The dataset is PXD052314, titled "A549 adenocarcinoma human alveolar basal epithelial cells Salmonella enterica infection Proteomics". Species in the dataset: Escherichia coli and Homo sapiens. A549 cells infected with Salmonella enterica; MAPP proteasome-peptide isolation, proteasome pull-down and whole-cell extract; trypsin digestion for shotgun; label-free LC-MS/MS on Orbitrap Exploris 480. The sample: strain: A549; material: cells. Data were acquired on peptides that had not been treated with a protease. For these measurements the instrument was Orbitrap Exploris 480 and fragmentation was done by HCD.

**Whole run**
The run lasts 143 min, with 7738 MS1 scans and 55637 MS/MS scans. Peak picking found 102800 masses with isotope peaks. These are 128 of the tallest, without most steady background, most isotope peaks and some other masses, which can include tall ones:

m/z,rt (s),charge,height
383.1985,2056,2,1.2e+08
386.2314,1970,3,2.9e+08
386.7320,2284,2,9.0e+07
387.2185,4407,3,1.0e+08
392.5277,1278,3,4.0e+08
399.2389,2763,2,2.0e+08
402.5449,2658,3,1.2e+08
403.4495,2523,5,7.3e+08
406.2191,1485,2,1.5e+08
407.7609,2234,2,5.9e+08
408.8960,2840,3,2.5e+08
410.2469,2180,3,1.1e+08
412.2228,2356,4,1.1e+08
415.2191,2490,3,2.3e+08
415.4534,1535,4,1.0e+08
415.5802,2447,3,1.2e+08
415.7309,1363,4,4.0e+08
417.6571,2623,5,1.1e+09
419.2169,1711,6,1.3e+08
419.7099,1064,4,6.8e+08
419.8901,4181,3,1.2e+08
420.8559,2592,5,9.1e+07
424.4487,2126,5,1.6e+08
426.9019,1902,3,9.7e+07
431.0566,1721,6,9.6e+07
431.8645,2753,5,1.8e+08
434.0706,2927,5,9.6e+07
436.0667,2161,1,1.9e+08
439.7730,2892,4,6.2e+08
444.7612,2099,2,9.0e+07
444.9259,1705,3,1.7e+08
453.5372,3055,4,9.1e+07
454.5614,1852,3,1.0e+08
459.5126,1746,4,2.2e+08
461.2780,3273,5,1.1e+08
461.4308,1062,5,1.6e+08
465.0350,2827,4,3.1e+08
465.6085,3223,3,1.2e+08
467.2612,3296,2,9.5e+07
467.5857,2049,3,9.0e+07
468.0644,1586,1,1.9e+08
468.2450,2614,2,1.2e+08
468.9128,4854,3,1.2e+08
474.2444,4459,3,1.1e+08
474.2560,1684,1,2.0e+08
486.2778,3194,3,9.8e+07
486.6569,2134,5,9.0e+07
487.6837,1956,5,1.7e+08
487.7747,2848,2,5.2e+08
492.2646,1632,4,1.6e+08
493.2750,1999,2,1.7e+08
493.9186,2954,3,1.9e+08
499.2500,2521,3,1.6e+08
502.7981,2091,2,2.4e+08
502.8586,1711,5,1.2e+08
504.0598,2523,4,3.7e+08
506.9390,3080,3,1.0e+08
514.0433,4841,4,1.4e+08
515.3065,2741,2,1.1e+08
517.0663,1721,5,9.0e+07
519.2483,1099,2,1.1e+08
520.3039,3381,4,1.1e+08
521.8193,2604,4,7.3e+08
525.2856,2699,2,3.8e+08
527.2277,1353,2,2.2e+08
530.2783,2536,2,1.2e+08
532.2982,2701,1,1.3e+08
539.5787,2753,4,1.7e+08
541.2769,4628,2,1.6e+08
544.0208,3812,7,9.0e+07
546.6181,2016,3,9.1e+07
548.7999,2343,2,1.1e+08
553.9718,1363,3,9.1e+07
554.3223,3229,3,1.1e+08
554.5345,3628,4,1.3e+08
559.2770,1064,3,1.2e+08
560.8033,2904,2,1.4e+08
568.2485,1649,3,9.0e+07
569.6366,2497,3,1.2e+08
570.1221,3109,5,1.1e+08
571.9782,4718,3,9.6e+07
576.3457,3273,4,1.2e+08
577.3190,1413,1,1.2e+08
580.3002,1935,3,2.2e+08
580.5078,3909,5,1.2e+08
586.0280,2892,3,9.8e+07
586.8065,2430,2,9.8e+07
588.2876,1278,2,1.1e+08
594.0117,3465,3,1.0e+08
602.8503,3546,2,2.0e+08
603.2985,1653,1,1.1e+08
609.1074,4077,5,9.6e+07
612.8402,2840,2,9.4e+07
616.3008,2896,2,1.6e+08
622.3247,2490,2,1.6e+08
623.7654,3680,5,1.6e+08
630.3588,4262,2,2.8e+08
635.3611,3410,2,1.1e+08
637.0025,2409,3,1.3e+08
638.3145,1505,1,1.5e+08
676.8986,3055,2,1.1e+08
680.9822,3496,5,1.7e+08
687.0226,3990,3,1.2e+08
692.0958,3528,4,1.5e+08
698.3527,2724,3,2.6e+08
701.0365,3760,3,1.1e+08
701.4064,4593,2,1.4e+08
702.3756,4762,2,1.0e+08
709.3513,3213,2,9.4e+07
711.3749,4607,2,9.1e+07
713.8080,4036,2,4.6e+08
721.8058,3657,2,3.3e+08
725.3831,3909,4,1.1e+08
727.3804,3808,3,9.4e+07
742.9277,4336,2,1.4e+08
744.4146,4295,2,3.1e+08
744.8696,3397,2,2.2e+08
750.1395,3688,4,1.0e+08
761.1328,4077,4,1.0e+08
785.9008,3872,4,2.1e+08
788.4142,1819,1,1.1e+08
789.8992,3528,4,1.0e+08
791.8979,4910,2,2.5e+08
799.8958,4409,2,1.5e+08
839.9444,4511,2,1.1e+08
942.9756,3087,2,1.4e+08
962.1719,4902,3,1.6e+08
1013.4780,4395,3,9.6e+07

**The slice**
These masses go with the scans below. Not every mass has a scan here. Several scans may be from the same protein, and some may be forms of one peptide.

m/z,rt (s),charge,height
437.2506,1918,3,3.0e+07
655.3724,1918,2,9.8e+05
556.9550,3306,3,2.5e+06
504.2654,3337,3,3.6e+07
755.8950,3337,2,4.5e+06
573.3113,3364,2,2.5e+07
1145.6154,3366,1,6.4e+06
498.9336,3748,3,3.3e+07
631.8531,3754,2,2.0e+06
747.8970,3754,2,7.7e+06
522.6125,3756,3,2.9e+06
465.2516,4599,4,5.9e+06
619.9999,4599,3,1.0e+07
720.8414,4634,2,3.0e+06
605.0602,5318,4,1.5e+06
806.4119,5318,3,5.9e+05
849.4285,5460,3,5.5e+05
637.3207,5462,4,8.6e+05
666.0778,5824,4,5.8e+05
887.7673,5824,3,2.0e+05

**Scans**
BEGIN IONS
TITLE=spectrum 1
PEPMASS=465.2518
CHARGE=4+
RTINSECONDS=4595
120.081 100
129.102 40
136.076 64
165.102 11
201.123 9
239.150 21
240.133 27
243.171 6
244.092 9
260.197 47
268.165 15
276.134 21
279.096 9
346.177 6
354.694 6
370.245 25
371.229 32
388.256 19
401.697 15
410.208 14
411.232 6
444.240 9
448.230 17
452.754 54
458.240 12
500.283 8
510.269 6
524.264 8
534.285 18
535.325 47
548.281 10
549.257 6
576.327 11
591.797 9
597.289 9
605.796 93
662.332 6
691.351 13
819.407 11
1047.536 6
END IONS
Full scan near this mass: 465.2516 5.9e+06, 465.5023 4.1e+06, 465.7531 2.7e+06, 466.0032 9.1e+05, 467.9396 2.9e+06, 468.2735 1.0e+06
Candidate: SRGFKDQIYDIFQKL
Probability correct: 99%
Fragment assignments: 120.081 immonium F; 136.076 immonium Y; 243.171 y2-NH3; 244.092 int DQ; 260.197 y2; 268.165 y4 2+; 276.134 int FQ; 279.096 int YD; 346.177 b6 2+; 370.245 y3-H2O; 371.229 y3-NH3; 388.256 y3; 401.697 b7-NH3 2+; 410.208 b7 2+; 448.230 b4; 458.240 b8-NH3 2+; 535.325 y4; 548.281 b9 2+; 576.327 b5; 597.289 b10-NH3 2+; 605.796 b10 2+; 662.332 b11 2+; 691.351 b6; 819.407 b7

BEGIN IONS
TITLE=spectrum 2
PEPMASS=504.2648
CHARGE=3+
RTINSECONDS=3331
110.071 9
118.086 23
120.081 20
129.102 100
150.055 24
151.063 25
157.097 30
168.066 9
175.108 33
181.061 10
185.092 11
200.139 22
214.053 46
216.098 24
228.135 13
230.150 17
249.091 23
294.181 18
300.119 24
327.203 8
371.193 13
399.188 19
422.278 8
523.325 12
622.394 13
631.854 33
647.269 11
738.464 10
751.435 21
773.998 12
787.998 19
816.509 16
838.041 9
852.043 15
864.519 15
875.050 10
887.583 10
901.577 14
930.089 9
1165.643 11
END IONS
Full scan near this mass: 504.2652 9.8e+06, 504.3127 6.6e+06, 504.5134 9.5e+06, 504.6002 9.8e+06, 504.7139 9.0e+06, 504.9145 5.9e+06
Candidate: TM[Oxidation]PSDVLEVTKKF
Probability correct: 99%
Fragment assignments: 120.081 immonium F; 185.092 b2-CH4SO; 249.091 b2; 294.181 y2; 300.119 int PSD; 399.188 int PSDV; 422.278 y3; 523.325 y4; 622.394 y5; 631.854 y11 2+; 647.269 b6; 751.435 y6; 864.519 y7; 1165.643 y10

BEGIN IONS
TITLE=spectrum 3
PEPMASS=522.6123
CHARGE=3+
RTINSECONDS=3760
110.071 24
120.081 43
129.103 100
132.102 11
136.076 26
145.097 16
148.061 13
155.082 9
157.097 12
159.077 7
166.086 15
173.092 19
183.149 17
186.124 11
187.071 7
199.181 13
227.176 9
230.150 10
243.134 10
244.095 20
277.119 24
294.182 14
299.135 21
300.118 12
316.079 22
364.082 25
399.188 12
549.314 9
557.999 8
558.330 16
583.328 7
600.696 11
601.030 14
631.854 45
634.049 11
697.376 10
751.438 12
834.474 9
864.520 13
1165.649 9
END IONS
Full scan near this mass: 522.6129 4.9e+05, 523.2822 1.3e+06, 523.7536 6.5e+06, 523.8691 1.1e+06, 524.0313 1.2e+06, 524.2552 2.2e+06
Relative to scan 2, the neutral mass is about 55.04 Da heavier. The peaks in common include that scan's y2, y6, y7, y10 and y11 2+.
Candidate: ATMPSDVLEVTKKF
Probability correct: 99%
Fragment assignments: 120.081 immonium F; 145.097 a2; 155.082 b2-H2O; 166.086 y1; 173.092 b2; 294.182 y2; 300.118 int PSD; 399.188 int PSDV; 583.328 y10 2+; 631.854 y11 2+; 697.376 y12 2+; 751.438 y6; 864.520 y7; 1165.649 y10

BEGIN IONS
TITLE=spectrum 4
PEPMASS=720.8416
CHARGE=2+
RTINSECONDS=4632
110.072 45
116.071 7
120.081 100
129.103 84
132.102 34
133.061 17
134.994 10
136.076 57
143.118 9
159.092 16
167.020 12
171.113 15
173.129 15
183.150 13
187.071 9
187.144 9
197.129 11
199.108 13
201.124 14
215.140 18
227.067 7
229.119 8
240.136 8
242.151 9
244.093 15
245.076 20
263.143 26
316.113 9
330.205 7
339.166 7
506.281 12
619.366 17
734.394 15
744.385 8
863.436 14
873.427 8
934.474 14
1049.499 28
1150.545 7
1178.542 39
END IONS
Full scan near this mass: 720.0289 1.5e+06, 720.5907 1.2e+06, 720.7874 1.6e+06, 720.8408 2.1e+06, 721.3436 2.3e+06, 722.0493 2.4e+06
Candidate: KMFVLDEADEML
Probability correct: 99%
Fragment assignments: 120.081 immonium F; 132.102 y1; 263.143 y2; 316.113 int DEA; 506.281 b4; 619.366 b5; 734.394 b6; 863.436 b7; 934.474 b8; 1049.499 b9; 1150.545 a10; 1178.542 b10

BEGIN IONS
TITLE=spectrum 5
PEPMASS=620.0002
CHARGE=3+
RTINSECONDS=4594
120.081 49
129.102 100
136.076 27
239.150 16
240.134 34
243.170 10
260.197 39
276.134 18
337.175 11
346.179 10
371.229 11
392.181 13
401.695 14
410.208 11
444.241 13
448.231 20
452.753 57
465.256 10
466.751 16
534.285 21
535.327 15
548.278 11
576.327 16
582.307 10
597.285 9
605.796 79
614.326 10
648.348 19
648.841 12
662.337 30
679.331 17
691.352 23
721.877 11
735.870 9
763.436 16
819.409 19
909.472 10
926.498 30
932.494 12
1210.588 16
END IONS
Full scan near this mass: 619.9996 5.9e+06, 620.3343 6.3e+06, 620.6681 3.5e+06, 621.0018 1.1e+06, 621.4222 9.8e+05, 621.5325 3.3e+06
Same neutral mass as scan 1, at another charge and at about the same time. Shared peaks include scan 1's b6 2+, b7, b7 2+, b9 2+, b10 2+, b11 2+, y2 and y4.
Candidate: SRGFKDQIYDIFQKL
Probability correct: 99%
Fragment assignments: 120.081 immonium F; 136.076 immonium Y; 243.170 y2-NH3; 260.197 y2; 276.134 int FQ; 337.175 b6-H2O 2+; 346.179 b6 2+; 371.229 y3-NH3; 392.181 int IYD; 401.695 b7-NH3 2+; 410.208 b7 2+; 448.231 b4; 466.751 b8 2+; 535.327 y4; 548.278 b9 2+; 576.327 b5; 597.285 b10-NH3 2+; 605.796 b10 2+; 614.326 precursor-NH3 3+; 662.337 b11 2+; 691.352 b6; 735.870 b12 2+; 763.436 y6; 819.409 b7; 909.472 y7-NH3; 926.498 y7; 932.494 b8; 1210.588 b10

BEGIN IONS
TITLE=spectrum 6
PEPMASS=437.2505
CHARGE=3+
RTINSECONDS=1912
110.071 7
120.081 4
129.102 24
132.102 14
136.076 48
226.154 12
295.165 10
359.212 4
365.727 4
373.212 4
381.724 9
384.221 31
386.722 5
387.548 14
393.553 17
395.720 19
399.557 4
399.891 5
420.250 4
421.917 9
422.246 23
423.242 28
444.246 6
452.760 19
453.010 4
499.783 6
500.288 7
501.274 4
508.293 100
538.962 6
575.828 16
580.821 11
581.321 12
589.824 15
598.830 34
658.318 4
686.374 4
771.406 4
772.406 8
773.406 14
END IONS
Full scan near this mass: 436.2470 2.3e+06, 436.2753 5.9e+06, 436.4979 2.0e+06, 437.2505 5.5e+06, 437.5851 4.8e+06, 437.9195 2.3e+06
Candidate: NRRYLSPKYI
Probability correct: 90%
Fragment assignments: 132.102 y1; 136.076 immonium Y; 226.154 int PK; 295.165 y2; 395.720 b6 2+; 444.246 b7 2+; 499.783 b8-NH3 2+; 500.288 b8-NH3 2+ M+1; 508.293 b8 2+; 580.821 b9-H2O 2+; 581.321 b9-H2O 2+ M+1; 589.824 b9 2+; 686.374 b5-NH3; 773.406 b6-NH3

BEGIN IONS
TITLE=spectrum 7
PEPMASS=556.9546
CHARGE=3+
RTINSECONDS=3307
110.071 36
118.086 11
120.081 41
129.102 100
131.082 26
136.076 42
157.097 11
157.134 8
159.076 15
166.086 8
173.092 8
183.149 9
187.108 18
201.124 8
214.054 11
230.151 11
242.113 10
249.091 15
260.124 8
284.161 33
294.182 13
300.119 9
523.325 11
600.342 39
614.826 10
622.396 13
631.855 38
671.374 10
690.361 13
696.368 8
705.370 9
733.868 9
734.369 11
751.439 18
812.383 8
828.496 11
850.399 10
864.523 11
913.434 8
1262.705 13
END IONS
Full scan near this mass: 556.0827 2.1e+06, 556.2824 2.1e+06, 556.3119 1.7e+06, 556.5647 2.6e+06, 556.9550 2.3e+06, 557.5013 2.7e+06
Compared with scan 2, the neutral mass is about 158.07 Da heavier. Recurring here: that scan's y2, y4, y5, y6, y7 and y11 2+.
Candidate: SATM[Oxidation]PSDVLEVTKKF
Probability correct: 99%
Fragment assignments: 120.081 immonium F; 131.082 a2; 159.076 b2; 166.086 y1; 242.113 b3-H2O; 260.124 b3; 294.182 y2; 300.119 int PSD; 523.325 y4; 622.396 y5; 631.855 y11 2+; 696.368 y12-H2O 2+; 705.370 y12 2+; 751.439 y6; 864.523 y7; 1262.705 y11

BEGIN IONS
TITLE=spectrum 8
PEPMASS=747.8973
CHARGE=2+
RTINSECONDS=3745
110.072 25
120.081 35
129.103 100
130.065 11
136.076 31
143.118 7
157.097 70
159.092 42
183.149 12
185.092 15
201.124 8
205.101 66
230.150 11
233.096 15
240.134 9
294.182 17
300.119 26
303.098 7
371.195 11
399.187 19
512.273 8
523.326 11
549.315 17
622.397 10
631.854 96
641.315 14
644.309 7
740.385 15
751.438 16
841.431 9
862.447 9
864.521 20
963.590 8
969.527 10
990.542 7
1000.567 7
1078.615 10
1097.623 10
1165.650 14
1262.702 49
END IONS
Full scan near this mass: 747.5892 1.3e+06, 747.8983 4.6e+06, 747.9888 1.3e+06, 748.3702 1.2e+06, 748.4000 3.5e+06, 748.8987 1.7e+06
Against scan 2, the neutral mass is about 15.99 Da lighter. The peaks in common include that scan's y2, y4, y5, y6, y7, y10 and y11 2+. Shifted by that mass: scan 2's b2 to 233.096.
Candidate: TMPSDVLEVTKKF
Probability correct: 99%
Fragment assignments: 120.081 immonium F; 157.097 int PS-CO; 185.092 int PS; 201.124 int VT; 205.101 a2; 230.150 int TK; 233.096 b2; 294.182 y2; 300.119 int PSD; 399.187 int PSDV; 512.273 int PSDVL; 523.326 y4; 622.397 y5; 631.854 y11 2+; 641.315 int PSDVLE; 751.438 y6; 864.521 y7; 963.590 y8; 1078.615 y9; 1165.650 y10; 1262.702 y11

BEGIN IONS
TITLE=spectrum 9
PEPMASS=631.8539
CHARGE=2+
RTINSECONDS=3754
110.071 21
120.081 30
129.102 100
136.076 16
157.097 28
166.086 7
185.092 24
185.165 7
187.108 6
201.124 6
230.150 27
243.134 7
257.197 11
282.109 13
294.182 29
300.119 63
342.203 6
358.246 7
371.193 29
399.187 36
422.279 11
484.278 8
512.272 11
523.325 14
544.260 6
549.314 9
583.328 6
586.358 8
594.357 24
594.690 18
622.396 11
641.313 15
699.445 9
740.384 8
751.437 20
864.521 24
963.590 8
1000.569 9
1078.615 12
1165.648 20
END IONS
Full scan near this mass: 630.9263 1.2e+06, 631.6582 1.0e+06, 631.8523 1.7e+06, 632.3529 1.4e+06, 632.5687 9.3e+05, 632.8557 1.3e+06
Against scan 8, this peptide measures about 232.09 Da lighter. Recurring here: scan 8's y2, y4, y5, y6, y7, y8, y9 and y10.
Candidate: PSDVLEVTKKF
Probability correct: 99%
Fragment assignments: 120.081 immonium F; 157.097 a2; 166.086 y1; 185.092 b2; 201.124 int VT; 230.150 int TK; 243.134 int LE; 257.197 int KK; 282.109 b3-H2O; 294.182 y2; 300.119 b3; 342.203 int VLE; 358.246 int TKK; 371.193 a4; 399.187 b4; 422.279 y3; 484.278 a5; 512.272 b5; 523.325 y4; 549.314 b10 2+; 583.328 y10 2+; 622.396 y5; 641.313 b6; 740.384 b7; 751.437 y6; 864.521 y7; 963.590 y8; 1078.615 y9; 1165.648 y10

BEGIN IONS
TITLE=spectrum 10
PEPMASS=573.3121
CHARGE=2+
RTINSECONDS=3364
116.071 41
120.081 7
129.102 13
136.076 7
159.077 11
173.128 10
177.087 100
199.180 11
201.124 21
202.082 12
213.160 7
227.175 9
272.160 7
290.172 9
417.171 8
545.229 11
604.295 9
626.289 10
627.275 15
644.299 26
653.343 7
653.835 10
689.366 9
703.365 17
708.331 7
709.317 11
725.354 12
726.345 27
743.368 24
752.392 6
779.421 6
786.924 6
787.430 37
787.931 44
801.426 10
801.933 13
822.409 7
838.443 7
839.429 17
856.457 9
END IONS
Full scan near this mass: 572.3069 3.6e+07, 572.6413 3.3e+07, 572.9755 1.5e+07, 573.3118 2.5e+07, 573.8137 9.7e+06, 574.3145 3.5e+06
Candidate: NSNTQVVLLSA
Probability correct: 99%
Fragment assignments: 159.077 y2-H2O; 173.128 int LS-CO; 177.087 y2; 199.180 int LL-CO; 201.124 int LS; 202.082 b2; 213.160 int VL; 227.175 int LL; 272.160 y3-H2O; 290.172 y3; 417.171 b4; 545.229 b5; 626.289 b6-H2O; 627.275 b6-NH3; 644.299 b6; 725.354 b7-H2O; 726.345 b7-NH3; 743.368 b7; 838.443 b8-H2O; 839.429 b8-NH3; 856.457 b8

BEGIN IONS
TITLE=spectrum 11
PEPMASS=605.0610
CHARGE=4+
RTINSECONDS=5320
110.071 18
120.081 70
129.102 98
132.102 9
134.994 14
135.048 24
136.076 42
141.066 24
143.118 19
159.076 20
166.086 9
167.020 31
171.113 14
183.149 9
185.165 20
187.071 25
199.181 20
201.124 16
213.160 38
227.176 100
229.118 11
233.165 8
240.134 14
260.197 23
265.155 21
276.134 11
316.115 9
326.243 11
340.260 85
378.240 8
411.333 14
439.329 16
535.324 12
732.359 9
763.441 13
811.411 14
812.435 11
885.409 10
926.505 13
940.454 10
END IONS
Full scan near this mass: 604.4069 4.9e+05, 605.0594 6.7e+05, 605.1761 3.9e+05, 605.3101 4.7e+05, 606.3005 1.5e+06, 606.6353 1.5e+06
Against scan 5, the neutral mass is about 559.24 Da heavier. Shared peaks include scan 5's y2, y4, y6 and y7. Moved by the same mass, divided by the ion's charge: scan 5's b10 2+ to 885.409 (b15 2+ here).
Candidate: ADEMLSRGFKDQIYDIFQKL
Probability correct: 90%
Fragment assignments: 120.081 immonium F; 132.102 y1; 136.076 immonium Y; 159.076 a2; 187.071 b2; 260.197 y2; 316.115 b3; 535.324 y4; 763.441 y6; 885.409 b15 2+; 926.505 y7

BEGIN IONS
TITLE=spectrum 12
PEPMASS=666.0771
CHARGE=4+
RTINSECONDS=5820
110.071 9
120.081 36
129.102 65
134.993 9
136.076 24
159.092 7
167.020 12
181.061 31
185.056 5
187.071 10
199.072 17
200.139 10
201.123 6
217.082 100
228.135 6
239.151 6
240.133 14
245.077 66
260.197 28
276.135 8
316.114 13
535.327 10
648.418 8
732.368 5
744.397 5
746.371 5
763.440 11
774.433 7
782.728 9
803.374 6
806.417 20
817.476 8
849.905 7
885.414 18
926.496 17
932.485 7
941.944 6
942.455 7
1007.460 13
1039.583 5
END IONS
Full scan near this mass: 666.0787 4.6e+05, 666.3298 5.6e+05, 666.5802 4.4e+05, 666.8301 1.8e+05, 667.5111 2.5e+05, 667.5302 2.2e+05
Relative to scan 11, the neutral mass is about 244.06 Da heavier. Shared peaks include scan 11's y2, y4, y6 and y7. Shifted by that mass, divided by the ion's charge: that scan's b15 2+ to 1007.460 (b17 2+ here).
Candidate: DEADEMLSRGFKDQIYDIFQKL
Probability correct: 90%
Fragment assignments: 120.081 immonium F; 136.076 immonium Y; 187.071 int AD; 201.123 int LS; 217.082 a2; 245.077 b2; 260.197 y2; 276.135 int FQ; 316.114 b3; 535.327 y4; 648.418 y5; 744.397 y18 3+; 763.440 y6; 782.728 y19 3+; 806.417 y20 3+; 926.496 y7; 1007.460 b17 2+; 1039.583 y8

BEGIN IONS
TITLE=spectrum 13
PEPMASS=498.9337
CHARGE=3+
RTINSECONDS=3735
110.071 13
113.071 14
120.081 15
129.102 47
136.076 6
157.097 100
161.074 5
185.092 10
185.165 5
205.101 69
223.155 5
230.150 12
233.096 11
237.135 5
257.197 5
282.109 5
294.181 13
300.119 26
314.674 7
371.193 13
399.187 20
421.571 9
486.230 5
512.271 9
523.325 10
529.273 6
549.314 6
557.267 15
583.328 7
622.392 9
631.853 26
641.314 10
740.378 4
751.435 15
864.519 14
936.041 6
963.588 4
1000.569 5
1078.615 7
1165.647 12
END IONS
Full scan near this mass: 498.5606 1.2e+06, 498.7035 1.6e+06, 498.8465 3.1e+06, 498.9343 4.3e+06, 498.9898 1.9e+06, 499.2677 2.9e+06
Same neutral mass as scan 8, in a different charge state and at about the same time. Shared peaks include that scan's y4, y5, y6, y7, y8, y9, y10 and y11 2+.
Candidate: TMPSDVLEVTKKF
Probability correct: 99%
Fragment assignments: 120.081 immonium F; 205.101 a2; 233.096 b2; 282.109 int PSD-H2O; 294.181 y2; 300.119 int PSD; 399.187 int PSDV; 421.571 y11 3+; 512.271 int PSDVL; 523.325 y4; 583.328 y10 2+; 622.392 y5; 631.853 y11 2+; 641.314 int PSDVLE; 751.435 y6; 864.519 y7; 963.588 y8; 1078.615 y9; 1165.647 y10

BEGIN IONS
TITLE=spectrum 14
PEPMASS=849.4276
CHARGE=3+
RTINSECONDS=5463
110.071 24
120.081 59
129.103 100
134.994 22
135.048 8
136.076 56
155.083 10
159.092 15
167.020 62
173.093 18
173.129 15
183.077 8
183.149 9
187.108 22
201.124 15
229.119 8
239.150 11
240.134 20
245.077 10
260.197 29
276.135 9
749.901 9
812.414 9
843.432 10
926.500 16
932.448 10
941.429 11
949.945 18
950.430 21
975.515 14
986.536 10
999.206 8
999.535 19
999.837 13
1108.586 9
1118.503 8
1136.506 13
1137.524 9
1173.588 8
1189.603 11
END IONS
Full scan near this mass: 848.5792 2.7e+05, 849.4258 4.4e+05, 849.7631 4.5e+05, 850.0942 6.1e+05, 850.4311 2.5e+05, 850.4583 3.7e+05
Against scan 5, this peptide measures about 688.28 Da heavier. The peaks in common include scan 5's y2 and y7. Moved by the same mass: that scan's b4 to 1136.506 (b10 here).
Candidate: EADEMLSRGFKDQIYDIFQKL
Probability correct: 90%
Fragment assignments: 120.081 immonium F; 136.076 immonium Y; 173.093 a2; 183.077 b2-H2O; 260.197 y2; 926.500 y7; 941.429 b16-NH3 2+; 1118.503 b10-H2O; 1136.506 b10; 1173.588 y19 2+

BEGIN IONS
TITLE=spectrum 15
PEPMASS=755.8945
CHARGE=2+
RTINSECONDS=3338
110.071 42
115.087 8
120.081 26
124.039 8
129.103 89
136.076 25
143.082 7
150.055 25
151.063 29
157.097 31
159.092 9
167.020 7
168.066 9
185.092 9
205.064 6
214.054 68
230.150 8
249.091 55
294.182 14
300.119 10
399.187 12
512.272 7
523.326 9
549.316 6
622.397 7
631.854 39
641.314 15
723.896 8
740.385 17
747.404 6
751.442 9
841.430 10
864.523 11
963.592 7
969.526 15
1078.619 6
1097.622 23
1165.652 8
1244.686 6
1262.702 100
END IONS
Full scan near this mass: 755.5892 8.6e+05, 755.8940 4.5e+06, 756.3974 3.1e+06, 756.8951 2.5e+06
Same neutral mass as scan 2, at another charge and at about the same time. Shared peaks include scan 2's b2, y2, y4, y5, y6, y7, y10 and y11 2+.
Candidate: TM[Oxidation]PSDVLEVTKKF
Probability correct: 99%
Fragment assignments: 120.081 immonium F; 185.092 b2-CH4SO; 249.091 b2; 294.182 y2; 300.119 int PSD; 399.187 int PSDV; 512.272 int PSDVL; 523.326 y4; 622.397 y5; 631.854 y11 2+; 641.314 int PSDVLE; 723.896 precursor-CH4SO 2+; 751.442 y6; 864.523 y7; 963.592 y8; 1078.619 y9; 1165.652 y10; 1244.686 y11-H2O; 1262.702 y11

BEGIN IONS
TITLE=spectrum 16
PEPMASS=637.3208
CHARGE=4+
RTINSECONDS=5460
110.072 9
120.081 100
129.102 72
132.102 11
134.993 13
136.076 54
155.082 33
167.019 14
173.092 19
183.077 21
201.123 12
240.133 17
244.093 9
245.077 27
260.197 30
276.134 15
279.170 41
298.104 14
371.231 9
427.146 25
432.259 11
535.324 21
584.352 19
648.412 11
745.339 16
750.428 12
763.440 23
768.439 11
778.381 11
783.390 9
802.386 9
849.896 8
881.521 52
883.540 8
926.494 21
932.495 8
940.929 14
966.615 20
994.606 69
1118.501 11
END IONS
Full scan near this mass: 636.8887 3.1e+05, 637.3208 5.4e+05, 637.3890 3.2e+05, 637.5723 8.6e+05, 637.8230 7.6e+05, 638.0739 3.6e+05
Relative to scan 12, this peptide measures about 115.03 Da lighter. Recurring here: that scan's y2, y4, y5, y6 and y7.
Candidate: EADEMLSRGFKDQIYDIFQKL
Probability correct: 90%
Fragment assignments: 120.081 immonium F; 132.102 y1; 136.076 immonium Y; 173.092 a2; 183.077 b2-H2O; 201.123 int LS; 244.093 int DQ; 245.077 int DE; 260.197 y2; 276.134 int FQ; 298.104 b3-H2O; 371.231 y3-NH3; 427.146 b4-H2O; 535.324 y4; 648.412 y5; 745.339 b13-H2O 2+; 763.440 y6; 802.386 b14-NH3 2+; 926.494 y7; 940.929 b16-H2O 2+; 1118.501 b10-H2O

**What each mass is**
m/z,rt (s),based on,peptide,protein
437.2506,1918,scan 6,NRRYLSPKYI,EIF4A1
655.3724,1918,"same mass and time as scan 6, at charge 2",NRRYLSPKYI,EIF4A1
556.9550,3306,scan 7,SATM[Oxidation]PSDVLEVTKKF,EIF4A1
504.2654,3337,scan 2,TM[Oxidation]PSDVLEVTKKF,EIF4A1
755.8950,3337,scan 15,TM[Oxidation]PSDVLEVTKKF,EIF4A1
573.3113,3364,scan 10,NSNTQVVLLSA,EIF4A1
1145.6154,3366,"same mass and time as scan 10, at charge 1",NSNTQVVLLSA,EIF4A1
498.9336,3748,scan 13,TMPSDVLEVTKKF,EIF4A1
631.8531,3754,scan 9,PSDVLEVTKKF,EIF4A1
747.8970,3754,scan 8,TMPSDVLEVTKKF,EIF4A1
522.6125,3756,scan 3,ATMPSDVLEVTKKF,EIF4A1
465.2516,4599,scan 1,SRGFKDQIYDIFQKL,EIF4A1
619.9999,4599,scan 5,SRGFKDQIYDIFQKL,EIF4A1
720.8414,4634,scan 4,KMFVLDEADEML,EIF4A1 (or a close relative)
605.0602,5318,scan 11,ADEMLSRGFKDQIYDIFQKL,EIF4A1
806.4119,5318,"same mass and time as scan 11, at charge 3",ADEMLSRGFKDQIYDIFQKL,EIF4A1
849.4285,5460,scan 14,EADEMLSRGFKDQIYDIFQKL,EIF4A1
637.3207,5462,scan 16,EADEMLSRGFKDQIYDIFQKL,EIF4A1
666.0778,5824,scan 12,DEADEMLSRGFKDQIYDIFQKL,EIF4A1
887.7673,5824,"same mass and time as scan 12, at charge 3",DEADEMLSRGFKDQIYDIFQKL,EIF4A1

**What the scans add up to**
- Scans 1, 2, 3, 4, 5, 6, 7, 8, 9, 10, 11, 12, 13, 14, 15 and 16: 11 peptides of Eukaryotic initiation factor 4A-I (EIF4A1, P60842). These scans cover residues 167-227 of its 406 residues. 1 of the peptides could also come from a close relative.